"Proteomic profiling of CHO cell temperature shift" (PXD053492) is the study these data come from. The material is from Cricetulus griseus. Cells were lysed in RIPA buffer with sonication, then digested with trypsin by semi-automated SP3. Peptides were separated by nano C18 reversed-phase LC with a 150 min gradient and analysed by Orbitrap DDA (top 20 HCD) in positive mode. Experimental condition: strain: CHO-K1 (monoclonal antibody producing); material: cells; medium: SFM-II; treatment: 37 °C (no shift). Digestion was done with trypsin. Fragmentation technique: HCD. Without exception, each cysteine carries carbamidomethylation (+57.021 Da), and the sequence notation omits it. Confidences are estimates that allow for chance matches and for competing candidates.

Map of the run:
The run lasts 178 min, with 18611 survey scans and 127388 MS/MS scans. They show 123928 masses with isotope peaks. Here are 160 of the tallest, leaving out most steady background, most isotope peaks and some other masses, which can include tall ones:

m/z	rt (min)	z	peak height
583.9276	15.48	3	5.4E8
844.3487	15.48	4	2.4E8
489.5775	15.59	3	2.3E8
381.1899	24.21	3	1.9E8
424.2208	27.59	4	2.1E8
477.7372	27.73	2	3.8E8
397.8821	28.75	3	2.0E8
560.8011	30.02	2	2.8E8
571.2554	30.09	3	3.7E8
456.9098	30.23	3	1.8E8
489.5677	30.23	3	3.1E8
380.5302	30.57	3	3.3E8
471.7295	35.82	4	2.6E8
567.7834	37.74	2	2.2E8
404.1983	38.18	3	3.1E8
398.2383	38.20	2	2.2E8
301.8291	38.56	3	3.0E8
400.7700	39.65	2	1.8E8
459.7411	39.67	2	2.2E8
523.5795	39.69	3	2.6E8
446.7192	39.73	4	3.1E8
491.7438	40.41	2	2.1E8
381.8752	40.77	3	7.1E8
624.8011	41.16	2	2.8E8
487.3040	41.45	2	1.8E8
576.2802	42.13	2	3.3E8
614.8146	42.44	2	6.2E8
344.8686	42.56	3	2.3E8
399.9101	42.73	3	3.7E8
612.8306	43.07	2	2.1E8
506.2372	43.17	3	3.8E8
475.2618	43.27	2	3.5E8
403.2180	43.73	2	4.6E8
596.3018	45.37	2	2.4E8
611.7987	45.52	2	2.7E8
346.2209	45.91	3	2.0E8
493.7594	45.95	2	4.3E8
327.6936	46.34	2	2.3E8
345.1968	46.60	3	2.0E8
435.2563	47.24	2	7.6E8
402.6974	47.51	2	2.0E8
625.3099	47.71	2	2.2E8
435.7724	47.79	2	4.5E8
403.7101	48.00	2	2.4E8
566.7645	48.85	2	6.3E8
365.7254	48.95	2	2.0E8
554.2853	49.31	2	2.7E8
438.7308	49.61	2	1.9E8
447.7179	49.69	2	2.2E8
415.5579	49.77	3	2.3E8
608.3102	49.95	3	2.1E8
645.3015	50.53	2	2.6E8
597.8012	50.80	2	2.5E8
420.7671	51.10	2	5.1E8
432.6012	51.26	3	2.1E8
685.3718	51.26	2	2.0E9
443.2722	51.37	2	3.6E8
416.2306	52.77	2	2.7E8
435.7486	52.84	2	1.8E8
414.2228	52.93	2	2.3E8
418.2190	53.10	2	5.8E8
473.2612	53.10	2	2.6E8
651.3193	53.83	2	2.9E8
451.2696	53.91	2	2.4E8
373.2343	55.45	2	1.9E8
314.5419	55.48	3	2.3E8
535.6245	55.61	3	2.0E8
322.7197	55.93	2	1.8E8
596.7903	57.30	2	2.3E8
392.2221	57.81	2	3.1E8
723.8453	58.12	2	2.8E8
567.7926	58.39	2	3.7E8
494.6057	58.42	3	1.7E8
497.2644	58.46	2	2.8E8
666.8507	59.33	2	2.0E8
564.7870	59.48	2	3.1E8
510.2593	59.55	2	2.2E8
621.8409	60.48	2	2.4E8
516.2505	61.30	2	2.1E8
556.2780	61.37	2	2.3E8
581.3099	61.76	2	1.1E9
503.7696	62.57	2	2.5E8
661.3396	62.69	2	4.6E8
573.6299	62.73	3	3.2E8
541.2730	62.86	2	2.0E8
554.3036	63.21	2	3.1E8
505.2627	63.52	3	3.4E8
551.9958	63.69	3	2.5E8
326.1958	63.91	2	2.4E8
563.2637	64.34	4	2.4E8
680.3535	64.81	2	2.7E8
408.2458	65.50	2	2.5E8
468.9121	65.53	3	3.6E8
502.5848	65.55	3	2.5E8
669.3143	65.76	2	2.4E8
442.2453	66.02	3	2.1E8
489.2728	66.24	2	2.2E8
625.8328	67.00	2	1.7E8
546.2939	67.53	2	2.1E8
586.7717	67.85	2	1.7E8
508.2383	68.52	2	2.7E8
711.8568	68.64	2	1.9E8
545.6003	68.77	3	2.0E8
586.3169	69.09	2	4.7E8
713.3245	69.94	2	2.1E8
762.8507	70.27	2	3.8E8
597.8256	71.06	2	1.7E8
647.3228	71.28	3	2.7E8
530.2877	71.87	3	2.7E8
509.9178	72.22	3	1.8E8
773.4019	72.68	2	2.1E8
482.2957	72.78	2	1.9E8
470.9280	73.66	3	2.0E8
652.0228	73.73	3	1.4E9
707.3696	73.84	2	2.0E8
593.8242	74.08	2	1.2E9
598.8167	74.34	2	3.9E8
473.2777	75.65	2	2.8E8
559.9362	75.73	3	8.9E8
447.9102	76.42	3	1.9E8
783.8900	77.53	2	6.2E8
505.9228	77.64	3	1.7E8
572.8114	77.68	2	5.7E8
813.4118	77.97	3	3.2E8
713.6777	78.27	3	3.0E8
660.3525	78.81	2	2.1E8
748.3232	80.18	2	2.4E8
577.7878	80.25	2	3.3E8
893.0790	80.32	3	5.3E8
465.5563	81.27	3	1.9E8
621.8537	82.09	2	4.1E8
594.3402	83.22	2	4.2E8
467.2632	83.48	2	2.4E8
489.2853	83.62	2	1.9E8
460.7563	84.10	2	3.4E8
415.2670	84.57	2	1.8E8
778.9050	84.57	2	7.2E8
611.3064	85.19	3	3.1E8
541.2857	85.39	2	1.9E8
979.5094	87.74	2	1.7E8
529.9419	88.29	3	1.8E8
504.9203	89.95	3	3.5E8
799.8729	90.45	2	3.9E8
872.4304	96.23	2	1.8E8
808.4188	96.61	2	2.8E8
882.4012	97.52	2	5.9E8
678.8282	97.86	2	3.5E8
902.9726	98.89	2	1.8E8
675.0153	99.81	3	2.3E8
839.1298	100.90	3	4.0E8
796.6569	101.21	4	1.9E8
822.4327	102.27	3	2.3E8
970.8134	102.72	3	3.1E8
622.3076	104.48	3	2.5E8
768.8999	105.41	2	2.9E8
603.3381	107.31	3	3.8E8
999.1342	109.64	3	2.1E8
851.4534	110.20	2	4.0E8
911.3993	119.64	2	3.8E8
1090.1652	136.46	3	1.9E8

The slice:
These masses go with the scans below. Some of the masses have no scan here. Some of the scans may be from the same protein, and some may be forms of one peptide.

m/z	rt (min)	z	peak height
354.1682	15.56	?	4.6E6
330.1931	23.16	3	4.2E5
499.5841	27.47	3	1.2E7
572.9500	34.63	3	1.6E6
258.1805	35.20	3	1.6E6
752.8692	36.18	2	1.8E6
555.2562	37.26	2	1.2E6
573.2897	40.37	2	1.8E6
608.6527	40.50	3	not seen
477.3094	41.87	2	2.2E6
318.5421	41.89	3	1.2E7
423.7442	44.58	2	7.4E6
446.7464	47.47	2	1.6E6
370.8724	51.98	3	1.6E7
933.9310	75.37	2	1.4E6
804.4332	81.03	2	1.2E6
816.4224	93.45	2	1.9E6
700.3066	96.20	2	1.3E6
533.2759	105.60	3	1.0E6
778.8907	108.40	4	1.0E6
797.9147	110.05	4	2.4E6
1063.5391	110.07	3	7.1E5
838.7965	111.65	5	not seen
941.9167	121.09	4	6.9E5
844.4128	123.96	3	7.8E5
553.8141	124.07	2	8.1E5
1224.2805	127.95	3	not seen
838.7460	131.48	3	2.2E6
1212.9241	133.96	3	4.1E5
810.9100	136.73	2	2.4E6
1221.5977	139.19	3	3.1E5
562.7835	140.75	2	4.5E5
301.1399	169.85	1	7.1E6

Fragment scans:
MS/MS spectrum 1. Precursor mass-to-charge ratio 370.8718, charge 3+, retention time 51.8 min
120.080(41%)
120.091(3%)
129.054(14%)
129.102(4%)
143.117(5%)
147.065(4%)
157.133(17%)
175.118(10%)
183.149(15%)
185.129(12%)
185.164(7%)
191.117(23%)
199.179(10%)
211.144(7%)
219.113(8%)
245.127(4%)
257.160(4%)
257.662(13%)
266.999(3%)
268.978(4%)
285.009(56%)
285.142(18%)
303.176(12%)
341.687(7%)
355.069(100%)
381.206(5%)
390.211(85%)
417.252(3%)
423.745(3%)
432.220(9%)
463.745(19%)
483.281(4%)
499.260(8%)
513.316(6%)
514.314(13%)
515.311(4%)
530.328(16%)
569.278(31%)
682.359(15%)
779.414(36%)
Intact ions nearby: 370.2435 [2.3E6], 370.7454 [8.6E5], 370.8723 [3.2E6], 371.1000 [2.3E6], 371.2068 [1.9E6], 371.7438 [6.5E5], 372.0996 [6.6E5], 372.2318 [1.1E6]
Sequence: IAFPLHEQR
Certainty: firm
Source protein: Lon protease homolog, mitochondrial (Lonp1, A0A9J7G0I4)
Peaks accounted for: 120.08 Imm-F, 157.13 a2, 175.12 y1, 183.15 PL-CO internal, 185.13 b2, 191.12 AF-CO internal, 211.14 PL internal, 219.11 AF internal, 245.13 FP internal, 285.14 y4++, 303.18 y2, 341.69 y5++, 381.21 y6-H2O++, 390.21 y6++, 432.22 y3, 463.75 y7++, 499.26 y8++, 569.28 y4, 682.36 y5, 779.41 y6

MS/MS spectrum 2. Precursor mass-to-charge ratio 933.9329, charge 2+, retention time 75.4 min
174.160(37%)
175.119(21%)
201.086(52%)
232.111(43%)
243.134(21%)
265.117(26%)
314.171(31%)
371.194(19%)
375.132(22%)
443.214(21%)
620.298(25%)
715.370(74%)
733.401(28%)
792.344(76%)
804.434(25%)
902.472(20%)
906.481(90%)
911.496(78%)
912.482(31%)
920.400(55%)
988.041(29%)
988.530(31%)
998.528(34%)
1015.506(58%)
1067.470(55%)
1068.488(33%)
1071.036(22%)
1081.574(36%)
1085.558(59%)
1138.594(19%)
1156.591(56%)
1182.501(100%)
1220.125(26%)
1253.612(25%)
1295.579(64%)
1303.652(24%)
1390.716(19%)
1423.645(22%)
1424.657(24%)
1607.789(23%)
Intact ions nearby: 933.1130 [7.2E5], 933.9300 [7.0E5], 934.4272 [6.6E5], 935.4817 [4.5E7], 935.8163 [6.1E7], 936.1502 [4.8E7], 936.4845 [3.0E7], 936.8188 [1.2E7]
Sequence: CVDTSFASSPVPESNLR selected as M+1
Certainty: firm
Source protein: Telomere-associated protein RIF1 (Rif1, A0A9J7G6T6)
Peaks accounted for: 175.12 y1, 232.11 a2, 371.19 SSPV internal, 375.13 b3, 715.37 y6, 911.50 y8, 998.53 y9, 1085.56 y10, 1138.59 y11-H2O, 1156.59 y11, 1303.65 y12, 1390.72 y13

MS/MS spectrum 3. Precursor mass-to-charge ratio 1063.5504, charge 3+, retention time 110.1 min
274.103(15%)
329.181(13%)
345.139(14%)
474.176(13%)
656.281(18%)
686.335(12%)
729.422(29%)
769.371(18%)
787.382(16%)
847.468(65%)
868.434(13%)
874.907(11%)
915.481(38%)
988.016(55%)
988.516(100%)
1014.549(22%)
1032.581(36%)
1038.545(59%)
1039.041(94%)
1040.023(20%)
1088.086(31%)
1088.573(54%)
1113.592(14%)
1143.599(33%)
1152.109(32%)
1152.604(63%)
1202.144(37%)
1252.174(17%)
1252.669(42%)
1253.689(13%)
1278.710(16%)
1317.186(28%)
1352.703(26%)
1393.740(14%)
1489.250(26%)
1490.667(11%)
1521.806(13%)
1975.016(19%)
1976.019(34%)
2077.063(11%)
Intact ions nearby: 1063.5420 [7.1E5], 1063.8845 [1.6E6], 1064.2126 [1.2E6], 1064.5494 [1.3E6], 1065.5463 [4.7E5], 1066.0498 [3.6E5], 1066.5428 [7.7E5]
Sequence: IVSGEAETVQVTPENLQDFVGKPVFTVER
Certainty: good
Source protein: Lon protease homolog, mitochondrial (Lonp1, A0A9J7G0I4)
Peaks accounted for: 274.10 SGE internal, 329.18 TVQ internal, 345.14 SGEA internal, 686.34 b7, 769.37 b8-H2O, 787.38 b8, 847.47 y7, 868.43 b9-H2O, 988.02 y17++, 988.52 y17++ isotope, 1032.58 y9, 1038.55 y18++, 1039.04 y18++ isotope, 1088.09 y19++, 1113.59 b11, 1143.60 y20-NH3++, 1152.11 y20++, 1152.60 y20++ isotope, 1252.17 y22++, 1252.67 y22++ isotope, 1278.71 y11, 1393.74 y12, 1521.81 y13, 1975.02 y17, 1976.02 y17 isotope

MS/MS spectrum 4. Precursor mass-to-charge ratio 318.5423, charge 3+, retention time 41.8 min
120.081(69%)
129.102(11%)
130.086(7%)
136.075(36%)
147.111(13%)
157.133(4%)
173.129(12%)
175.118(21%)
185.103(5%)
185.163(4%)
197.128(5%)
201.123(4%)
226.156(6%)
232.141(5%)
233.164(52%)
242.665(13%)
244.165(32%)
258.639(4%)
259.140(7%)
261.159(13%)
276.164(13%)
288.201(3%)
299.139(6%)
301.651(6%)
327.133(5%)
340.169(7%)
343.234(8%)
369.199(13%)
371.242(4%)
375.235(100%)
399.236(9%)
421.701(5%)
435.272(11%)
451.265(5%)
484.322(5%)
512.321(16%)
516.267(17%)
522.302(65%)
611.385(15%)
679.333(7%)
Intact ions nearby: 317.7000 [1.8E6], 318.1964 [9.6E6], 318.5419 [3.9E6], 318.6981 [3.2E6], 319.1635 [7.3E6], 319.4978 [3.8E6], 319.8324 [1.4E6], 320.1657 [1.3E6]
Sequence: LRELVVPK
Certainty: firm
Source protein: Lon protease homolog, mitochondrial (Lonp1, A0A9J7G0I4)
Peaks accounted for: 129.10 y1-H2O, 130.09 y1-NH3, 147.11 y1, 226.16 y2-H2O, 244.17 y2, 343.23 y3, 371.24 a3, 399.24 b3, 484.32 a4, 512.32 b4, 611.39 b5

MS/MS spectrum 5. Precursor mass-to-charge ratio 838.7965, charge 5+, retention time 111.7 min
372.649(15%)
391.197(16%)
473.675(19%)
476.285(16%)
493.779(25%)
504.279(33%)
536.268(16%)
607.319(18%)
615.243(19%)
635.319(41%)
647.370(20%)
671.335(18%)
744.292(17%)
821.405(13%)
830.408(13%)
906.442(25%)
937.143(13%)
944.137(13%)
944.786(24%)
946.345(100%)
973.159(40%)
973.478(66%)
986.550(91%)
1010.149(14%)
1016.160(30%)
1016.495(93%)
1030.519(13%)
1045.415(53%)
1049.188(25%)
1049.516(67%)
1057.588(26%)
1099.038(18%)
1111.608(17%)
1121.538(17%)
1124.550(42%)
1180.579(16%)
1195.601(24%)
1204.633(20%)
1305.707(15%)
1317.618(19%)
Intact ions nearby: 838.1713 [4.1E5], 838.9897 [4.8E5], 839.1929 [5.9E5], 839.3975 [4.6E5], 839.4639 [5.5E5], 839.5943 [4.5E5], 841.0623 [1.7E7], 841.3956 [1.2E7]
Sequence: RDDNNESDVVESLDEIYHTGTFAQIHEMQDLGDKLR
Certainty: good
Source protein: Lon protease homolog, mitochondrial (Lonp1, A0A9J7G0I4)
Peaks accounted for: 372.65 b6++, 473.68 b8++, 615.24 b5, 671.34 y11++, 744.29 b6, 906.44 y23+++, 944.14 y24+++, 946.35 b8, 973.16 y25+++, 1016.16 y26+++, 1016.50 y26+++ isotope, 1030.52 y18++, 1045.42 b9, 1049.19 y27+++, 1049.52 y27+++ isotope, 1099.04 y19++, 1180.58 y20++

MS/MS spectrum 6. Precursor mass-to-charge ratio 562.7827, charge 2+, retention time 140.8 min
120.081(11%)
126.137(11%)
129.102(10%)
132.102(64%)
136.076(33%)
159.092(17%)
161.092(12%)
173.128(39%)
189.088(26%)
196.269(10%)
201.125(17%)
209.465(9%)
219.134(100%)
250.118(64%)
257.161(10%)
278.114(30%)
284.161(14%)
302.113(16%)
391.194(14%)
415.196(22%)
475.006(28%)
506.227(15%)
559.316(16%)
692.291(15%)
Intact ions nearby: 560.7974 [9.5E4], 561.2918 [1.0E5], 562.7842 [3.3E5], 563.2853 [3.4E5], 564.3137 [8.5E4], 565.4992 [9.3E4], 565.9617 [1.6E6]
Sequence: NYLDWLTSI
Certainty: firm
Source protein: Lon protease homolog, mitochondrial (Lonp1, A0A9J7G0I4)
Peaks accounted for: 132.10 y1, 136.08 Imm-Y, 159.09 Imm-W, 161.09 TS-CO internal, 189.09 TS internal, 201.13 y2-H2O, 219.13 y2, 250.12 a2, 278.11 b2, 302.11 DW internal, 391.19 b3, 415.20 LDW internal, 506.23 b4, 692.29 b5

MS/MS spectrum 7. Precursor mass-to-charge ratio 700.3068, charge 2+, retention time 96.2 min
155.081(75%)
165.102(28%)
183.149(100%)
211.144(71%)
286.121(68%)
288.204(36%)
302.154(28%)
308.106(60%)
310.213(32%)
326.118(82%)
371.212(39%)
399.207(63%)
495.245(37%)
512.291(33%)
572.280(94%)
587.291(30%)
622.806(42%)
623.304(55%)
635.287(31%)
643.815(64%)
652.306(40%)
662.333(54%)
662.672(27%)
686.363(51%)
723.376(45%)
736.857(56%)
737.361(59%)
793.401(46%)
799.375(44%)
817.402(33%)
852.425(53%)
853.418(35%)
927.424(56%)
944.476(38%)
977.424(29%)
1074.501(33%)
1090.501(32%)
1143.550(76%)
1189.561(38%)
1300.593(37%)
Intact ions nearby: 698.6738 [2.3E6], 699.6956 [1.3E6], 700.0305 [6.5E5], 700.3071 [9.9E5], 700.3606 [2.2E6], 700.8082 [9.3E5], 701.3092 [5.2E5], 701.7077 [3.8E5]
Sequence: QHVSEAFQFCF
Certainty: good
Source protein: D-3-phosphoglycerate dehydrogenase (Phgdh, G3HP75)
Peaks accounted for: 308.11 y2-H2O, 326.12 y2, 652.31 b6, 799.38 b7, 927.42 b8, 1074.50 b9
Likely interfering peptide: IPGMLIIDTPGHESFSNLR (3+), giving 211.14 b2, 288.20 y2, 399.21 b4, 512.29 b5, 723.38 y6, 852.43 y7, 1143.55 y10

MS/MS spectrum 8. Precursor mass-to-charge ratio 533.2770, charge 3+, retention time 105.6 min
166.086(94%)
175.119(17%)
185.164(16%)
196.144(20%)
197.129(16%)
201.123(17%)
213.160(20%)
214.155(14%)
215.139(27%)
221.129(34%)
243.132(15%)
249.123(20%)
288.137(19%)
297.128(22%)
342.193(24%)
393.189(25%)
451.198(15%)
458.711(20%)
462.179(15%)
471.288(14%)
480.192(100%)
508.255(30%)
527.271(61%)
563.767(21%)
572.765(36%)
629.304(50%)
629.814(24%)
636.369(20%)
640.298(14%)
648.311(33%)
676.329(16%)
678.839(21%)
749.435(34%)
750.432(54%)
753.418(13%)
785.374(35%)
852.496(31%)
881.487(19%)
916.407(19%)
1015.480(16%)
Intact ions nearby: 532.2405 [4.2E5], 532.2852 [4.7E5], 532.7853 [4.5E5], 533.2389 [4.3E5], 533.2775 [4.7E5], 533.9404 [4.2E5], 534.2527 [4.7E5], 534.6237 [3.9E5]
Sequence: QLVLEVMHNLMDR
Certainty: firm
Source protein: Protein EFR3 homolog A (LOC103158858, A0A9J7K9S2)
Peaks accounted for: 175.12 y1, 214.16 a2, 393.19 y6++, 458.71 y7++, 527.27 prec-H2O+++, 572.77 y9++, 629.30 y10++, 648.31 y5, 678.84 y11++, 785.37 y6, 916.41 y7, 1015.48 y8

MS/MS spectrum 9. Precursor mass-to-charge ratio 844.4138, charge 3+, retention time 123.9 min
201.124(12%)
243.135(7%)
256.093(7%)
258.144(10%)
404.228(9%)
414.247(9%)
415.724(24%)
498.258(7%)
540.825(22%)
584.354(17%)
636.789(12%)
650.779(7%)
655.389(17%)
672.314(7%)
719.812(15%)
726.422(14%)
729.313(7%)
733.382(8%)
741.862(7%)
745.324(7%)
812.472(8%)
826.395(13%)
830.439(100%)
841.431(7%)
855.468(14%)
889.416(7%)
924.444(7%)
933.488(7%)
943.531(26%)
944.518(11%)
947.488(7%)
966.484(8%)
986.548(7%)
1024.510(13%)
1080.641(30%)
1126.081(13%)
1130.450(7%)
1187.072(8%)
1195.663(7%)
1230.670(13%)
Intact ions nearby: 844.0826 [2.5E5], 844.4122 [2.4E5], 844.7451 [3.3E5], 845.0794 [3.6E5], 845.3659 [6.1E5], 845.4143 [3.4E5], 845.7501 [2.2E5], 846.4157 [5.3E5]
Sequence: ASDGETWHVM[Oxidation]GLSSLLPSLEAWK selected as M+1
Certainty: fair
Not ruled out: ASDGETW[Oxidation]HVMGLSSLLPSLEAWK selected as M+1 - speculative
Same sequence; the site is what is uncertain.
Source protein: D-3-phosphoglycerate dehydrogenase (Phgdh, G3HP75)
Peaks accounted for, taking the likeliest candidate: 256.09 b3-H2O, 258.14 GLS internal, 404.23 y3, 415.72 y7++, 498.26 PSLEA internal, 650.78 b12++, 733.38 y6, 830.44 y7, 943.53 y8, 1130.45 b10, 1230.67 y11

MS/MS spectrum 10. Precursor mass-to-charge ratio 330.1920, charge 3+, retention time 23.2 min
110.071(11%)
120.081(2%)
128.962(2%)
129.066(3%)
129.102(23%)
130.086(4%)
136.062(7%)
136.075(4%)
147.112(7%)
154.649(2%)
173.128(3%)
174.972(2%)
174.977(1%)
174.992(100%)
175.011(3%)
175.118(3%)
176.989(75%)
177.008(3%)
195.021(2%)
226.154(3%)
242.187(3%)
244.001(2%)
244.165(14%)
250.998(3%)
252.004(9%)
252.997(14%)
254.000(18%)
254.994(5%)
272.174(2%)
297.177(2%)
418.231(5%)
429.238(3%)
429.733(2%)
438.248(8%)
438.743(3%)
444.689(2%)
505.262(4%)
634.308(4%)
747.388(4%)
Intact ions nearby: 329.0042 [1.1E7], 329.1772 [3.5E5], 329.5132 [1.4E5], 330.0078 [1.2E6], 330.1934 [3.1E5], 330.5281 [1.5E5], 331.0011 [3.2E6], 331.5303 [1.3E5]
Sequence: LKLESSSPK
Certainty: firm
Source protein: Telomere-associated protein RIF1 (Rif1, A0A9J7G6T6)
Peaks accounted for: 129.10 y1-H2O, 130.09 y1-NH3, 147.11 y1, 226.15 y2-H2O, 242.19 b2, 244.17 y2, 418.23 y4, 429.24 y8-H2O++, 429.73 y8-NH3++, 438.25 y8++, 505.26 y5, 634.31 y6, 747.39 y7

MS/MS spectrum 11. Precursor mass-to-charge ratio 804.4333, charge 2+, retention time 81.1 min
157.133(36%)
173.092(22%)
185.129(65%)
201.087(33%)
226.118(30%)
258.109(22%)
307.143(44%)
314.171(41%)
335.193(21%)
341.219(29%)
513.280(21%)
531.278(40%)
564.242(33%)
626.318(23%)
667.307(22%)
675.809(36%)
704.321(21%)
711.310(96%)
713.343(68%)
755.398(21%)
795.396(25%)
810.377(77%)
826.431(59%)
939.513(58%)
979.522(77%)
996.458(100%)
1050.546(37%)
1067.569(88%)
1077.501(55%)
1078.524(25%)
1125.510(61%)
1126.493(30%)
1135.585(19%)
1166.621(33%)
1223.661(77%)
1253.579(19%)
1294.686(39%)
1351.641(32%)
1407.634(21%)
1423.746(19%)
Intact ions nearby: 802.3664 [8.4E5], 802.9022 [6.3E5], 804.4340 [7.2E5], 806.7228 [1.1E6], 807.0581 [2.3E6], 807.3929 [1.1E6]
Sequence: LAEAGVQLLSYQTSK
Certainty: firm
Source protein: D-3-phosphoglycerate dehydrogenase (Phgdh, G3HP75)
Peaks accounted for: 157.13 a2, 185.13 b2, 258.11 EAG internal, 314.17 b3, 335.19 y3, 341.22 VQL internal, 626.32 y5, 713.34 y6, 826.43 y7, 939.51 y8, 1050.55 y9-NH3, 1067.57 y9, 1166.62 y10, 1223.66 y11, 1294.69 y12, 1423.75 y13

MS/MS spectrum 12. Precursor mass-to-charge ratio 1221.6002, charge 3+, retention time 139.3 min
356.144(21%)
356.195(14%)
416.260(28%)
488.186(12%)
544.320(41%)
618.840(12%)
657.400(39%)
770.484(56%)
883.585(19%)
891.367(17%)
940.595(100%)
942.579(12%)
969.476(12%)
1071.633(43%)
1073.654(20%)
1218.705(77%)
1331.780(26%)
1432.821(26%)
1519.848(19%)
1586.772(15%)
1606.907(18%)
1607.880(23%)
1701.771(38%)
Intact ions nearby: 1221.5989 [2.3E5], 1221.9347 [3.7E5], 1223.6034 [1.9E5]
Sequence: EVNLQDIKEDLECDPEESSTLFMGILIQGLAR
Certainty: good
Source protein: Exocyst complex component Sec8 (Exoc4, A0A8C2M746)
Peaks accounted for: 356.14 PEE internal, 356.20 NLQ internal, 416.26 y4, 544.32 y5, 657.40 y6, 770.48 y7, 883.59 y8, 940.60 y9, 1071.63 y10, 1218.71 y11, 1331.78 y12, 1432.82 y13, 1519.85 y14, 1606.91 y15, 1701.77 b14

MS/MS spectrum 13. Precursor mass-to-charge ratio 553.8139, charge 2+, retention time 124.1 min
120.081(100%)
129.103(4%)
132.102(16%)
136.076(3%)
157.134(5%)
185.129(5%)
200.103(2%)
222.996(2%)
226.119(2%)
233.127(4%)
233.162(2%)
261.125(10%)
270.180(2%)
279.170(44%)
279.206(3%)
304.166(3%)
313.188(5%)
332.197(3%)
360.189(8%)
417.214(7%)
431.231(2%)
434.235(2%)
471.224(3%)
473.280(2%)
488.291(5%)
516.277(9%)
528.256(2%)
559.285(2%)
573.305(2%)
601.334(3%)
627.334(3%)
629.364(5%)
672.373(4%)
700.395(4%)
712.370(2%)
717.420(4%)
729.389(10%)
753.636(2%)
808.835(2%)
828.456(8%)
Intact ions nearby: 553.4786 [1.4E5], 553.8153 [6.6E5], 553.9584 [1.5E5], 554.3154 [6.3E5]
Sequence: LAQPYVGVFL
Certainty: firm
Source protein: Lon protease homolog, mitochondrial (Lonp1, A0A9J7G0I4)
Peaks accounted for: 120.08 Imm-F, 132.10 y1, 136.08 Imm-Y, 157.13 a2, 185.13 b2, 200.10 AQ internal, 226.12 QP internal, 233.13 PY-CO internal, 261.13 PY internal, 279.17 y2, 304.17 GVF internal, 313.19 b3, 360.19 PYV internal, 417.21 PYVG internal, 573.31 b5, 672.37 b6, 712.37 b7-NH3, 729.39 b7, 828.46 b8

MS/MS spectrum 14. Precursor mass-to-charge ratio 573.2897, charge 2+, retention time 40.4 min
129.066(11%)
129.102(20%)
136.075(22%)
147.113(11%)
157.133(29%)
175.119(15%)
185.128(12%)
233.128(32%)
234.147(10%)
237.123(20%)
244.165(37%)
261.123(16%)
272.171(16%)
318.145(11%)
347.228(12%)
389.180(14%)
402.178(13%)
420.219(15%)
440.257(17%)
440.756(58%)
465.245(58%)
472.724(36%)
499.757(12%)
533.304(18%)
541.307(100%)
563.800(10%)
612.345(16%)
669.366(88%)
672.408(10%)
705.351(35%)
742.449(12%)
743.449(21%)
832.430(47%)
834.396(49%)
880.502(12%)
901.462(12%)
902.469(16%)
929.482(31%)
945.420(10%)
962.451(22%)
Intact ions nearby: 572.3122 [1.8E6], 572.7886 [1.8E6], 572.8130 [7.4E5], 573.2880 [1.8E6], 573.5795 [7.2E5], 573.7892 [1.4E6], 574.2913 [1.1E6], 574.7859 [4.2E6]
Sequence: GASPYGAPATPR selected as M+1
Certainty: firm
Source protein: Telomere-associated protein RIF1 (Rif1, A0A9J7G6T6)
Peaks accounted for: 129.07 b2, 136.08 Imm-Y, 175.12 y1, 233.13 PY-CO internal, 261.12 PY internal, 272.17 y2, 318.15 PYG internal, 389.18 PYGA internal, 465.25 y9++, 499.76 y10-H2O++, 541.31 y5, 612.35 y6, 669.37 y7, 832.43 y8, 929.48 y9

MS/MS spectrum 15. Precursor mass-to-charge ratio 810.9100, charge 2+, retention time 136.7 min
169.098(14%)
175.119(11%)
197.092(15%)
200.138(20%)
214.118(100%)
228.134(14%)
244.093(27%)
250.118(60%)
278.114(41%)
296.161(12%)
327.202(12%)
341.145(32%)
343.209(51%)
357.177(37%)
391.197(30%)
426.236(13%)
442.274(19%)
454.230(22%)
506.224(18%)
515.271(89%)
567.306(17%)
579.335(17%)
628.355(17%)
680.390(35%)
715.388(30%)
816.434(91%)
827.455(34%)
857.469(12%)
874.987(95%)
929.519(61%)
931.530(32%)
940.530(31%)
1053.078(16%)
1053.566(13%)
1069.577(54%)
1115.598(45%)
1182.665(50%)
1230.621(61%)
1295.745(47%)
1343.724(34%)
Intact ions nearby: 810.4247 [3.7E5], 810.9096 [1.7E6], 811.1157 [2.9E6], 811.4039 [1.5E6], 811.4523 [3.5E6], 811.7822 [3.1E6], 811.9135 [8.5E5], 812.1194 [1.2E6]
Against scan 6, the neutral mass is about 496.25 Da heavier. Shared peaks include that scan's b2, b3 and b4. Moved by the same mass: scan 6's y1 to 628.36 (y5 here), y2 to 715.39 (y6 here).
Sequence: NYLDWLTSIPWGR
Certainty: firm
Source protein: Lon protease homolog, mitochondrial (Lonp1, A0A9J7G0I4)
Peaks accounted for: 175.12 y1, 250.12 a2, 278.11 b2, 391.20 b3, 506.22 b4, 515.27 y4, 628.36 y5, 715.39 y6, 816.43 y7, 929.52 y8, 1115.60 y9, 1230.62 y10
Likely interfering peptide: VNINELPENILLELFTHVPAR (3+), giving 214.12 b2, 327.20 b3, 343.21 y3, 442.27 y4, 579.34 y5, 827.46 y7, 940.53 y8, 1069.58 y9, 1182.67 y10, 1295.75 y11

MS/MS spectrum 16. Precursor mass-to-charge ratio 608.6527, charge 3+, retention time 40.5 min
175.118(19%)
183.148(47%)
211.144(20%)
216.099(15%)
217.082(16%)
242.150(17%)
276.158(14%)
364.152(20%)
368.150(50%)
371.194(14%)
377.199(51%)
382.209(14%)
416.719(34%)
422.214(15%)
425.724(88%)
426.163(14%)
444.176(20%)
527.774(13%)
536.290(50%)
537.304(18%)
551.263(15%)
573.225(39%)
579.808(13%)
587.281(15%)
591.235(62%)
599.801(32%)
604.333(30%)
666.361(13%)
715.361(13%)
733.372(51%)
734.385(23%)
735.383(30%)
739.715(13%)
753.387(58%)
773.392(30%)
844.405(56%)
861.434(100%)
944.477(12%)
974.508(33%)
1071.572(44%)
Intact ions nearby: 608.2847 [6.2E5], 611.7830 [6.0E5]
Sequence: HKVTAESPIQENLTEK
Certainty: firm
Source protein: Telomere-associated protein RIF1 (Rif1, A0A9J7G6T6)
Peaks accounted for: 183.15 PI-CO internal, 211.14 PI internal, 217.08 ES internal, 242.15 IQ internal, 276.16 y2, 371.19 IQE internal, 377.20 y3, 416.72 b8-H2O++, 422.21 y7-H2O++, 425.72 b8++, 527.77 y9-NH3++, 536.29 y9++, 537.30 b5, 579.81 y10++, 604.33 y5, 666.36 b6, 715.36 y6-H2O, 733.37 y6, 735.38 b7-H2O, 753.39 b7, 844.41 y7-NH3, 861.43 y7, 974.51 y8, 1071.57 y9

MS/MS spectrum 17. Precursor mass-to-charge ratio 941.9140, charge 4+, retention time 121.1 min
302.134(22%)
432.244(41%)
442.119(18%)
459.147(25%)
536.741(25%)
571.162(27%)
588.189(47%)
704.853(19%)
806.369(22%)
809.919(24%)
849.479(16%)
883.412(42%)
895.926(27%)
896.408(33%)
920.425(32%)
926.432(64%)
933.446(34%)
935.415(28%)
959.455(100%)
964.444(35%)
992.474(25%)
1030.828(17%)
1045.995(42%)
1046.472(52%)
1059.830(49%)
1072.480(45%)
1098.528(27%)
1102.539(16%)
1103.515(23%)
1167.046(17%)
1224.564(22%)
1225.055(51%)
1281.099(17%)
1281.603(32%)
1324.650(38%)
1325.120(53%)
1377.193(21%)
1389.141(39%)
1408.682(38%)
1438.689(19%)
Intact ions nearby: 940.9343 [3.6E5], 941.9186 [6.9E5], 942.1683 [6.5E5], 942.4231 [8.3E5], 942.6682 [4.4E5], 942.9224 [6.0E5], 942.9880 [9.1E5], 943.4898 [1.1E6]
Sequence: DDNNESDVVESLDEIYHTGTFAQIHEMQDLGDK
Certainty: firm
Source protein: Lon protease homolog, mitochondrial (Lonp1, A0A9J7G0I4)
Peaks accounted for: 302.13 y3-NH3, 432.24 y4, 442.12 b4-NH3, 459.15 b4, 536.74 y9++, 571.16 b5-NH3, 588.19 b5, 806.37 y7, 883.41 y23+++, 895.93 y16++, 926.43 y24+++, 935.42 y8, 959.46 y25+++, 964.44 y17++, 992.47 y26+++, 1030.83 y27+++, 1046.00 y18++, 1059.83 y28+++, 1072.48 y9, 1102.54 y19++, 1167.05 y20++, 1224.56 y21++, 1225.06 y21++ isotope, 1281.10 y22++, 1281.60 y22++ isotope, 1389.14 y24++, 1438.69 y25++

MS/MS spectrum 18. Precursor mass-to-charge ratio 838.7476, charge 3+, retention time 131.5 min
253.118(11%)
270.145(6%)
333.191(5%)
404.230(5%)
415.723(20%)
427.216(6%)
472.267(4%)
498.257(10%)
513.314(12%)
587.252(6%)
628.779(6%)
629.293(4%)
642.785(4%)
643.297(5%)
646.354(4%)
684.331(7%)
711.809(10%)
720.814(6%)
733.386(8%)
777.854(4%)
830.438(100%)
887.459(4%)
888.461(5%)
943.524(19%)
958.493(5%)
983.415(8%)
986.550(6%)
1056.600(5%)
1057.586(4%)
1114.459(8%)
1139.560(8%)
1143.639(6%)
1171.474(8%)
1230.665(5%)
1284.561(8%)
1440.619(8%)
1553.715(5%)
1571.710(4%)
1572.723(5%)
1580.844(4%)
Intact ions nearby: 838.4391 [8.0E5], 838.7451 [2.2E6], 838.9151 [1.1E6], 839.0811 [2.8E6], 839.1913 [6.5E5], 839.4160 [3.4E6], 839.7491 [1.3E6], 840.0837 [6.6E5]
Sequence: ASDGETWHVMGLSSLLPSLEAWK
Certainty: firm
Source protein: D-3-phosphoglycerate dehydrogenase (Phgdh, G3HP75)
Peaks accounted for: 333.19 y2, 404.23 y3, 415.72 y7++, 427.22 PSLE internal, 472.27 y8++, 498.26 PSLEA internal, 642.79 b12++, 646.35 y5, 684.33 PSLEAW internal, 720.81 b14-H2O++, 733.39 y6, 830.44 y7, 943.52 y8, 983.42 b9, 1056.60 y9, 1114.46 b10, 1143.64 y10, 1171.47 b11, 1230.67 y11, 1284.56 b12, 1440.62 b14-H2O, 1553.72 b15-H2O, 1571.71 b15, 1572.72 b15 isotope

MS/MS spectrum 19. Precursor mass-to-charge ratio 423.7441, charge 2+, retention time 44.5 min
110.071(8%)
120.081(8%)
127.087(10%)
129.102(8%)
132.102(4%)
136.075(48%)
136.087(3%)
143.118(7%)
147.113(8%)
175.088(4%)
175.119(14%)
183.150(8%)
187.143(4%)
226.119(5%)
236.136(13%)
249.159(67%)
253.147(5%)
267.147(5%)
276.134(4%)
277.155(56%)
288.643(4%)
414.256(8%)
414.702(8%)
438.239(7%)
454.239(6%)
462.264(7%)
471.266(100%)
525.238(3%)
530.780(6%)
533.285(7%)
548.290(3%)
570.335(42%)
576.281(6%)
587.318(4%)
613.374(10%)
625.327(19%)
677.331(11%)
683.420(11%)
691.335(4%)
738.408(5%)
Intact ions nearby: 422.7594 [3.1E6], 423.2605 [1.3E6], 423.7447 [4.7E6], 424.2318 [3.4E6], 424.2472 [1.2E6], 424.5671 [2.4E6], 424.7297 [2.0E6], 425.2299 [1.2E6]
Sequence: YLVPQAR
Certainty: tentative
Source protein: Lon protease homolog, mitochondrial (Lonp1, A0A9J7G0I4), if the peptide is right
Peaks accounted for: 136.08 Imm-Y, 175.12 y1, 226.12 PQ internal, 236.14 y4++, 249.16 a2, 277.16 b2, 454.24 y4-NH3, 471.27 y4, 570.34 y5, 683.42 y6

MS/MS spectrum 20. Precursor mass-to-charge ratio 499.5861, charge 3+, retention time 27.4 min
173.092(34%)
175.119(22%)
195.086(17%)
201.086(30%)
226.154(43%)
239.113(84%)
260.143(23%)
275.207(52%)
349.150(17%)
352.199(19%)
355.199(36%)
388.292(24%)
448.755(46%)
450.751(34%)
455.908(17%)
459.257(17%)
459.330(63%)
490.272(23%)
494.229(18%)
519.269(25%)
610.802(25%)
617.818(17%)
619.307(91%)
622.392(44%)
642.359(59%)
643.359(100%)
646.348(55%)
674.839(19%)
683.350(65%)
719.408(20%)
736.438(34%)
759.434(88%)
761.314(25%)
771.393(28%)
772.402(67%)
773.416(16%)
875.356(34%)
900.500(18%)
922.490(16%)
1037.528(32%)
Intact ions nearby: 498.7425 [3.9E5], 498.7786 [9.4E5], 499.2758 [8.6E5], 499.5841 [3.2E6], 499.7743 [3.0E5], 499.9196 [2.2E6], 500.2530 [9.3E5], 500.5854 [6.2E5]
Sequence: MKAEDGENYAIKK
Certainty: firm
Source protein: Tubulin-specific chaperone A (Tbca, A0A3L7I5Q3)
Peaks accounted for: 260.14 b2, 275.21 y2, 349.15 NYA internal, 388.29 y3, 455.91 y12+++, 459.33 y4, 519.27 y9++, 619.31 y11++, 622.39 y5, 674.84 y12-NH3++, 683.35 y12++, 719.41 y6-NH3, 736.44 y6, 761.31 b7, 875.36 b8, 1037.53 y9

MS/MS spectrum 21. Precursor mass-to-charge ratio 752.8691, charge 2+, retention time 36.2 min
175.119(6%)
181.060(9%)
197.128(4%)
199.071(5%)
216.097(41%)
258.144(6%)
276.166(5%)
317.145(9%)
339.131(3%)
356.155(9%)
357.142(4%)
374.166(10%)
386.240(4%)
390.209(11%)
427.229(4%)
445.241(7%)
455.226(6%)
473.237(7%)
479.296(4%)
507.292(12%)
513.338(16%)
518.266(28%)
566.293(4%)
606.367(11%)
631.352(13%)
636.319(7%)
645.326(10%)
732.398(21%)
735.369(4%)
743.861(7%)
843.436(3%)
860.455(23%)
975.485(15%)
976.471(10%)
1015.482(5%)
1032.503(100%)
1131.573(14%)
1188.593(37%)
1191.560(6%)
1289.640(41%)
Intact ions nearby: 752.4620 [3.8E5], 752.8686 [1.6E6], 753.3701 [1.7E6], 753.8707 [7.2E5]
Sequence: SQTGVGDQTIQNTR
Certainty: firm
Source protein: Exocyst complex component Sec8 (Exoc4, A0A8C2M746)
Peaks accounted for: 175.12 y1, 199.07 b2-NH3, 216.10 b2, 258.14 TGV internal, 276.17 y2, 317.15 b3, 356.16 b4-H2O, 357.14 b4-NH3, 374.17 b4, 390.21 y3, 445.24 a5, 455.23 b5-H2O, 473.24 b5, 518.27 y4, 566.29 y10++, 631.35 y5, 636.32 y12-H2O++, 645.33 y12++, 732.40 y6, 743.86 prec-H2O++, 843.44 y7-NH3, 860.46 y7, 975.49 y8, 1015.48 y9-NH3, 1032.50 y9, 1131.57 y10, 1188.59 y11, 1289.64 y12

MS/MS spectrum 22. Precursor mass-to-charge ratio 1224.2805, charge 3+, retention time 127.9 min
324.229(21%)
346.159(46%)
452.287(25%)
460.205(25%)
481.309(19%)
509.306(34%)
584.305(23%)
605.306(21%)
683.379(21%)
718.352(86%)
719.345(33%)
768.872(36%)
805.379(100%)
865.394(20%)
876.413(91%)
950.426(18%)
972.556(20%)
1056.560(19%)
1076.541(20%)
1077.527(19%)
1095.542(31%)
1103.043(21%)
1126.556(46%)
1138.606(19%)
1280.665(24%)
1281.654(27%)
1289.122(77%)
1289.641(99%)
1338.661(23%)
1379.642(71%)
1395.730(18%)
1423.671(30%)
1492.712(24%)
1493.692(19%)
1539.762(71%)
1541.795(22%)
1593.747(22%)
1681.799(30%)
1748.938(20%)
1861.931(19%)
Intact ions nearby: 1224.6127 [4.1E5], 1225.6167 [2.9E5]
Sequence: LGPQLPGNFEQVCVPLIQSTISTDSIASPQGSSSR
Certainty: good
Source protein: Telomere-associated protein RIF1 (Rif1, A0A9J7G6T6)
Peaks accounted for: 324.23 PLI internal, 452.29 PLIQ internal, 481.31 a5, 509.31 b5, 718.35 y7, 805.38 y8, 876.41 y9, 1076.54 y11, 1280.67 b12, 1379.64 y14, 1423.67 b13-NH3, 1492.71 y15, 1539.76 b14, 1593.75 y16

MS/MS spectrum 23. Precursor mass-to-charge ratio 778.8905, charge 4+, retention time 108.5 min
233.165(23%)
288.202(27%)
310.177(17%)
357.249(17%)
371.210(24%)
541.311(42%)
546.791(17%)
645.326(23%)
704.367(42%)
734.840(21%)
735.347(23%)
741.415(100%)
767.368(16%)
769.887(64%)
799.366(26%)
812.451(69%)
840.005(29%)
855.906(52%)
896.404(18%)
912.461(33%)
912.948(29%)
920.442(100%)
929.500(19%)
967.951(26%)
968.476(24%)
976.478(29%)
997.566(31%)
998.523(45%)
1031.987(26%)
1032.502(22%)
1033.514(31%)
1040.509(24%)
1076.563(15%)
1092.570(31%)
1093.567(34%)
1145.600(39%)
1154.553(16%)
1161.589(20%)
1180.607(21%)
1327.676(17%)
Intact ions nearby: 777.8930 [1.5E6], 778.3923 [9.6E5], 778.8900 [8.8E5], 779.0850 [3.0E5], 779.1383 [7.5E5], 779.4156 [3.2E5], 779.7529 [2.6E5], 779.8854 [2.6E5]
Sequence: RLEAAYTDLQQILESEKDLEQAEEYK
Certainty: firm
Source protein: Tubulin-specific chaperone A (Tbca, A0A3L7I5Q3)
Peaks accounted for: 310.18 y2, 541.31 b5, 645.33 b11++, 704.37 b6, 734.84 y12++, 735.35 y12++ isotope, 767.37 y6, 799.37 y13++, 855.91 y14++, 896.40 y7, 912.46 y15++, 920.44 b8, 967.95 y16-NH3++, 976.48 y16++, 1031.99 y17-NH3++, 1033.51 b9, 1040.51 y17++, 1154.55 y19++, 1161.59 b10
Likely interfering peptide: ESKKEDLVFIFWAPESAPLK (3+), giving 357.25 y3, 741.42 y7, 812.45 y8, 998.52 y9, 1076.56 b9, 1145.60 y10

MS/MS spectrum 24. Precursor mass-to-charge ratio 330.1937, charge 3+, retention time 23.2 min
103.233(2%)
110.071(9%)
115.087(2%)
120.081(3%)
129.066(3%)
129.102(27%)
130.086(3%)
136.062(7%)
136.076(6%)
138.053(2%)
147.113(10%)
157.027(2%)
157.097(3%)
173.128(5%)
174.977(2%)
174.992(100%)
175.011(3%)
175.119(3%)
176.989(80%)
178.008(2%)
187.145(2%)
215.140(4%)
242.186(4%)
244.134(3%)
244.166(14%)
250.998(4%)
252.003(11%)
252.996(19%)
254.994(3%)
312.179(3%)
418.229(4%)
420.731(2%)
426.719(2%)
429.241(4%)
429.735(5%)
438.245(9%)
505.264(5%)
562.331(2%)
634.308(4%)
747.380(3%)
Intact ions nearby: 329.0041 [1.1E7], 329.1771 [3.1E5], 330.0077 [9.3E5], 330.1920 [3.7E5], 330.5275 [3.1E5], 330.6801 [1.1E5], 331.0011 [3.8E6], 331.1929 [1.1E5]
The same precursor as scan 10 and at about the same time. Recurring here: that scan's b2, y1, y2, y4, y5, y6 and y8++.
Sequence: LKLESSSPK
Certainty: firm
Source protein: Telomere-associated protein RIF1 (Rif1, A0A9J7G6T6)
Peaks accounted for: 129.10 y1-H2O, 130.09 y1-NH3, 147.11 y1, 157.10 y3-H2O++, 242.19 b2, 244.17 y2, 418.23 y4, 429.24 y8-H2O++, 429.74 y8-NH3++, 438.25 y8++, 505.26 y5, 634.31 y6

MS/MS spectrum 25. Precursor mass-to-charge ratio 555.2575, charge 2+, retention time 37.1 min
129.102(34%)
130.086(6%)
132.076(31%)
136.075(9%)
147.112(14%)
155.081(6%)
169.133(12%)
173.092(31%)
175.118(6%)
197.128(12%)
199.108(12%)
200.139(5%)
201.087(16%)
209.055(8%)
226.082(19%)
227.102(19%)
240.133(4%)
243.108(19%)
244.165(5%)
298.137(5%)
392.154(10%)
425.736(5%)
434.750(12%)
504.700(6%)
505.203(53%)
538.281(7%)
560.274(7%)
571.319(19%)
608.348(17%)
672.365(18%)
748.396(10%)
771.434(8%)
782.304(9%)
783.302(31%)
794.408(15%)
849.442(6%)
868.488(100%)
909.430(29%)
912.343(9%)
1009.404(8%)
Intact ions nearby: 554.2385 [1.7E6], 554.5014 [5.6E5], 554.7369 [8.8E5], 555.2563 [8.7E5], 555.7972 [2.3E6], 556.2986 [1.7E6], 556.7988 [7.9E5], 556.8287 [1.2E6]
Sequence: AEDGENYAIK
Certainty: good
Source protein: Tubulin-specific chaperone A (Tbca, A0A3L7I5Q3)
Peaks accounted for: 129.10 y1-H2O, 130.09 y1-NH3, 136.08 Imm-Y, 147.11 y1, 173.09 a2, 201.09 b2, 794.41 y7, 909.43 y8
Likely interfering peptide: NQPVTPEAVR (2+), giving 175.12 y1, 243.11 b2, 571.32 y5, 672.37 y6, 771.43 y7, 868.49 y8

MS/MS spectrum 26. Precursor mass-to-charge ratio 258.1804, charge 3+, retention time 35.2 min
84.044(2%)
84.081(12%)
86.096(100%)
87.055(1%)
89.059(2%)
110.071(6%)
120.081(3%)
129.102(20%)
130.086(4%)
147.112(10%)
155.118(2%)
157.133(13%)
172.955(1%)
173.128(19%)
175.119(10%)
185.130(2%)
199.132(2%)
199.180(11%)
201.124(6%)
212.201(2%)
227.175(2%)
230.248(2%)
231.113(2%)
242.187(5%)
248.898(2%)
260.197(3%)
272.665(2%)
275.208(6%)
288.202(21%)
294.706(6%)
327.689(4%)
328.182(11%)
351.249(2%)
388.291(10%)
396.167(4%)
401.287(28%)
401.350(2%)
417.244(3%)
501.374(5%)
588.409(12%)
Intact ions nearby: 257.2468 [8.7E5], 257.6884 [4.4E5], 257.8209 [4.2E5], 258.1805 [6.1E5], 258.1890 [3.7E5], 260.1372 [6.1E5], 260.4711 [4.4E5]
Sequence: ALSLLKK
Certainty: firm
Source protein: Lon protease homolog, mitochondrial (Lonp1, A0A9J7G0I4)
Peaks accounted for: 84.08 Imm-K-NH3, 86.10 Imm-L/I, 129.10 y1-H2O, 130.09 y1-NH3, 147.11 y1, 157.13 a2, 173.13 LS-CO internal, 185.13 b2, 199.18 LL-CO internal, 201.12 LS internal, 227.18 LL internal, 242.19 LK internal, 275.21 y2, 294.71 y5++, 351.25 y6++, 388.29 y3, 501.37 y4, 588.41 y5

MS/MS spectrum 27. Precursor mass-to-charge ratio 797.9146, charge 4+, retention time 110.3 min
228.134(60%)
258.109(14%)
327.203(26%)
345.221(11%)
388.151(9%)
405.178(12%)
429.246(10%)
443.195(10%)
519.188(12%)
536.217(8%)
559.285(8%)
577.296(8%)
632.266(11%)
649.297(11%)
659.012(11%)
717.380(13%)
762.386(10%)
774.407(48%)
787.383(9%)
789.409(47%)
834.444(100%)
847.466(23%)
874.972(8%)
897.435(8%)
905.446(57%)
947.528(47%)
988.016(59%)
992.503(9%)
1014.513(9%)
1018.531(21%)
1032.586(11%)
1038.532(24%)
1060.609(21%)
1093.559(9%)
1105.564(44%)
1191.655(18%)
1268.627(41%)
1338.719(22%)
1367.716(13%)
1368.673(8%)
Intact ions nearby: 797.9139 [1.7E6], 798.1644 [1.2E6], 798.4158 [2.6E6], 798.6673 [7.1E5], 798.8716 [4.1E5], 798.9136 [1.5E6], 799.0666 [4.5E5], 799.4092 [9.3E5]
The same neutral mass as scan 3, in a different charge state and at about the same time. Shared peaks include scan 3's b8, y7, y9, y17++ and y18++.
Sequence: IVSGEAETVQVTPENLQDFVGKPVFTVER
Certainty: good
Source protein: Lon protease homolog, mitochondrial (Lonp1, A0A9J7G0I4)
Peaks accounted for: 659.01 y17+++, 787.38 b8, 847.47 y7, 874.97 y15++, 988.02 y17++, 1014.51 b10, 1032.59 y9, 1038.53 y18++

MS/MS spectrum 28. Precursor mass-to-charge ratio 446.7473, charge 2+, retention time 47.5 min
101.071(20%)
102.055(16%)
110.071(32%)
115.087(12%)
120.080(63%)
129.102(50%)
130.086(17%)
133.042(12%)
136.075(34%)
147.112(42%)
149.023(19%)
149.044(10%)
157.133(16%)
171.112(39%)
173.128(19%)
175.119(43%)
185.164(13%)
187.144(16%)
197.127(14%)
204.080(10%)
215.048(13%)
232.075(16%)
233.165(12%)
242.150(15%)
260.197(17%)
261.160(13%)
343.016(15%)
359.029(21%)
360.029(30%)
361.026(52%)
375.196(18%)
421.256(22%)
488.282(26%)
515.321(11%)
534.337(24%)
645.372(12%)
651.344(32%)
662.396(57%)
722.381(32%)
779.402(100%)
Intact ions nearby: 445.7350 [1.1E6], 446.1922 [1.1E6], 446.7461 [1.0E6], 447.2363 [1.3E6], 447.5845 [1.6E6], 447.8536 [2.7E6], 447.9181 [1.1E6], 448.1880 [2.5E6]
Sequence: IGAYLAER
Certainty: firm
Source protein: Protein EFR3 homolog A (LOC103158858, A0A9J7K9S2)
Peaks accounted for: 102.06 Imm-E, 136.08 Imm-Y, 171.11 b2, 175.12 y1, 242.15 b3, 375.20 y3, 488.28 y4, 651.34 y5, 722.38 y6, 779.40 y7

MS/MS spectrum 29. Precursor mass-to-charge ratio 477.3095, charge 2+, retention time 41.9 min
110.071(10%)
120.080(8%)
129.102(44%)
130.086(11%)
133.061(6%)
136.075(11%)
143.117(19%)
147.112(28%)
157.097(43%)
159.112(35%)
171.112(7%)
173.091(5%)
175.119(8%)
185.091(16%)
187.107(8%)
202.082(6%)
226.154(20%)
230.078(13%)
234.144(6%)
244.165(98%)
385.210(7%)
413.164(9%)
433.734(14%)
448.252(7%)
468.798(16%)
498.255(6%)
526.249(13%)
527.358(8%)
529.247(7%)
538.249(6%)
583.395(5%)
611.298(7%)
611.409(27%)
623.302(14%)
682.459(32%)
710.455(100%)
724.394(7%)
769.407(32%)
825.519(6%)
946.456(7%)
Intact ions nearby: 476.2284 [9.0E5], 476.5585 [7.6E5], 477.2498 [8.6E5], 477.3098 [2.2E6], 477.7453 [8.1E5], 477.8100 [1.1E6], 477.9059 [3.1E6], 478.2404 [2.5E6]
Sequence: LRELVVPK
Certainty: good
Source protein: Lon protease homolog, mitochondrial (Lonp1, A0A9J7G0I4)
Peaks accounted for: 129.10 y1-H2O, 130.09 y1-NH3, 147.11 y1, 226.15 y2-H2O, 244.17 y2, 468.80 prec-NH3++, 682.46 a6, 710.46 b6

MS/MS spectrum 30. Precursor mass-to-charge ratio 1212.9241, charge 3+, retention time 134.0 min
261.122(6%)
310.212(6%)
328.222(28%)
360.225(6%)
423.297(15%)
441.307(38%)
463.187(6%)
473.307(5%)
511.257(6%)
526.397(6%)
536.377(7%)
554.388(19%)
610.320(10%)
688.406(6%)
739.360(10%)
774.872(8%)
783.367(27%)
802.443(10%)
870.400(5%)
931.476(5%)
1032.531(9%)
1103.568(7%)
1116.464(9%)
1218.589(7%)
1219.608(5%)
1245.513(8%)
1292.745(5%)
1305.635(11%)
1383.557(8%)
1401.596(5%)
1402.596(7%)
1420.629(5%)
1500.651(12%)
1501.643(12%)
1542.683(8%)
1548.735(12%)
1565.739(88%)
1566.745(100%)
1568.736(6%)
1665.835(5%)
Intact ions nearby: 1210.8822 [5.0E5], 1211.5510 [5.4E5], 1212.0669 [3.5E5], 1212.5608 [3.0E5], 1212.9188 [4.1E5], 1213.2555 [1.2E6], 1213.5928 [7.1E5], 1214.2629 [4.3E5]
Sequence: TLLLLPGLENVEMMDESSVPYSDATENSQLNVK
Certainty: good
Source protein: Telomere-associated protein RIF1 (Rif1, A0A9J7G6T6)
Peaks accounted for: 261.12 PY internal, 310.21 b3-H2O, 328.22 b3, 360.23 y3, 423.30 b4-H2O, 441.31 b4, 473.31 y4, 526.40 a5, 536.38 b5-H2O, 554.39 b5, 610.32 PGLENV internal, 688.41 y6, 774.87 y14-NH3++, 783.37 y14++, 802.44 y7, 931.48 y8, 1032.53 y9, 1103.57 y10, 1218.59 y11, 1292.75 b12, 1305.64 y12, 1548.74 y14-NH3, 1565.74 y14, 1566.75 y14 isotope

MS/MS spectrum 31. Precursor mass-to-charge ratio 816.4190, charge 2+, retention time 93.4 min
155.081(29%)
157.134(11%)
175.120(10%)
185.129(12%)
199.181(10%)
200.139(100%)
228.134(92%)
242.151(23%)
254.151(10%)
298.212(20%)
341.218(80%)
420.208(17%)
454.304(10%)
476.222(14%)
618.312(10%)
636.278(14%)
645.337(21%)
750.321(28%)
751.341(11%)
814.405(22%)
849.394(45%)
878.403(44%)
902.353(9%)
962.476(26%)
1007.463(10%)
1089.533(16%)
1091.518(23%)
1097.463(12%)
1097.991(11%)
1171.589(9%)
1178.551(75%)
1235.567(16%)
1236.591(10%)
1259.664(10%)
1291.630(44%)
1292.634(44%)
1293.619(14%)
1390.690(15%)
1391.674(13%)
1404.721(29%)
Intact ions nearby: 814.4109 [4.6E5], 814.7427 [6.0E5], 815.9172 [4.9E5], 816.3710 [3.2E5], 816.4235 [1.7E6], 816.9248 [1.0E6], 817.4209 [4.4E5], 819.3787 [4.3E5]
Sequence: NILLSEIVNTDSGEK
Certainty: good
Source protein: Telomere-associated protein RIF1 (Rif1, A0A9J7G6T6)
Peaks accounted for: 200.14 a2, 228.13 b2, 341.22 b3, 420.21 y4, 454.30 b4, 636.28 y6, 750.32 y7, 849.39 y8, 962.48 y9, 1091.52 y10, 1178.55 y11, 1291.63 y12, 1292.63 y12 isotope, 1404.72 y13

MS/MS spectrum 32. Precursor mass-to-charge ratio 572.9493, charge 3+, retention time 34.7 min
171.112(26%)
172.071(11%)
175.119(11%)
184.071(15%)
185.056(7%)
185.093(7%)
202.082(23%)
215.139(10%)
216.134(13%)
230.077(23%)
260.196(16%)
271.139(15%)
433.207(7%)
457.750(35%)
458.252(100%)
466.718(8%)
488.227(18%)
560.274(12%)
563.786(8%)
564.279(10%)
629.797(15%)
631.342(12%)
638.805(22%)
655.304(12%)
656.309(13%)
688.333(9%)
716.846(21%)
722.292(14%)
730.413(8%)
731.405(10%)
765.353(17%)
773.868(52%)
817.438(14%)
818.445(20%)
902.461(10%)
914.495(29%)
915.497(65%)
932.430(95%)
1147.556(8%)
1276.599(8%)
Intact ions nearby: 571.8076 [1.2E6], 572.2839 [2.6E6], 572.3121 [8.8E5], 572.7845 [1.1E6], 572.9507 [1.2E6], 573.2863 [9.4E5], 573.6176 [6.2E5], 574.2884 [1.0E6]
Sequence: AVNGVESKPLSSDEER
Certainty: firm
Source protein: Telomere-associated protein RIF1 (Rif1, A0A9J7G6T6)
Peaks accounted for: 171.11 b2, 175.12 y1, 271.14 VNG internal, 433.21 y3, 466.72 y8++, 629.80 y11-H2O++, 638.81 y11++, 688.33 y12++, 716.85 y13++, 722.29 y6, 765.35 y14-NH3++, 773.87 y14++, 932.43 y8, 1147.56 y10, 1276.60 y11

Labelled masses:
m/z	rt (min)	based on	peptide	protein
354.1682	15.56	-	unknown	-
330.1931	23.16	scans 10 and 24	LKLESSSPK	Rif1
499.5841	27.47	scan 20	MKAEDGENYAIKK	Tbca
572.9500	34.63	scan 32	AVNGVESKPLSSDEER	Rif1
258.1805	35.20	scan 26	ALSLLKK	Lonp1
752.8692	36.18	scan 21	SQTGVGDQTIQNTR	Exoc4
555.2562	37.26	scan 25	AEDGENYAIK	Tbca
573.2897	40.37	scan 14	GASPYGAPATPR selected as M+1	Rif1
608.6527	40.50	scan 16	HKVTAESPIQENLTEK	Rif1
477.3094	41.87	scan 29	LRELVVPK	Lonp1
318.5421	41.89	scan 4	LRELVVPK	Lonp1
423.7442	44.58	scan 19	YLVPQAR (uncertain)	Lonp1, if the peptide is right
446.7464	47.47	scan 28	IGAYLAER	Protein EFR3 homolog A (A0A9J7K9S2)
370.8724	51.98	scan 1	IAFPLHEQR	Lonp1
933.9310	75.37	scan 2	CVDTSFASSPVPESNLR selected as M+1	Rif1
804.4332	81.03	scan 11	LAEAGVQLLSYQTSK	Phgdh
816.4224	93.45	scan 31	NILLSEIVNTDSGEK	Rif1
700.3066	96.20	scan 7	QHVSEAFQFCF	Phgdh
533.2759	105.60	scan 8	QLVLEVMHNLMDR	Protein EFR3 homolog A (A0A9J7K9S2)
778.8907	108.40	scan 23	RLEAAYTDLQQILESEKDLEQAEEYK	Tbca
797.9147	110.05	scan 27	IVSGEAETVQVTPENLQDFVGKPVFTVER	Lonp1
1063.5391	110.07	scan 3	IVSGEAETVQVTPENLQDFVGKPVFTVER	Lonp1
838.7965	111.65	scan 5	RDDNNESDVVESLDEIYHTGTFAQIHEMQDLGDKLR	Lonp1
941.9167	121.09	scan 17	DDNNESDVVESLDEIYHTGTFAQIHEMQDLGDK	Lonp1
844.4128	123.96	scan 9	ASDGETWHVM[Oxidation]GLSSLLPSLEAWK selected as M+1 (site uncertain)	Phgdh
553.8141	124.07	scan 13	LAQPYVGVFL	Lonp1
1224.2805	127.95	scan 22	LGPQLPGNFEQVCVPLIQSTISTDSIASPQGSSSR	Rif1
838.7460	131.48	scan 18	ASDGETWHVMGLSSLLPSLEAWK	Phgdh
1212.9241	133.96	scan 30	TLLLLPGLENVEMMDESSVPYSDATENSQLNVK	Rif1
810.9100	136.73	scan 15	NYLDWLTSIPWGR	Lonp1
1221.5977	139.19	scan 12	EVNLQDIKEDLECDPEESSTLFMGILIQGLAR	Exoc4
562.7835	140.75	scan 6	NYLDWLTSI	Lonp1
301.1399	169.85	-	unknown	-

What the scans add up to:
- Scans 1, 3, 4, 5, 6, 13, 15, 17, 26, 27 and 29: 9 peptides of Lon protease homolog, mitochondrial (Lonp1, A0A9J7G0I4). These scans cover residues 157-166, 168-203, 362-368, 425-432, 460-472, 727-755 and 945-953 of its 960 residues. Scan 19 may belong here too.
- Scans 2, 10, 14, 16, 22, 24, 30, 31 and 32: 8 peptides of Telomere-associated protein RIF1 (Rif1, A0A9J7G6T6). These scans cover residues 349-383, 399-410, 962-994, 1026-1034, 1450-1465, 1640-1656, 1801-1815 and 2341-2356 of its 2429 residues.
- Scans 7, 9, 11 and 18: 3 peptides of D-3-phosphoglycerate dehydrogenase (Phgdh, G3HP75). These scans cover residues 485-533 of its 533 residues.
- Scans 8 and 28: 2 peptides of Protein EFR3 homolog A (LOC103158858, A0A9J7K9S2). These scans cover residues 65-72 and 486-498 of its 830 residues.
- Scans 12 and 21: 2 peptides of Exocyst complex component Sec8 (Exoc4, A0A8C2M746). These scans cover residues 258-289 and 936-949 of its 975 residues.
- Scans 20, 23 and 25: 3 peptides of Tubulin-specific chaperone A (Tbca, A0A3L7I5Q3). These scans cover residues 40-52 and 70-95 of its 108 residues.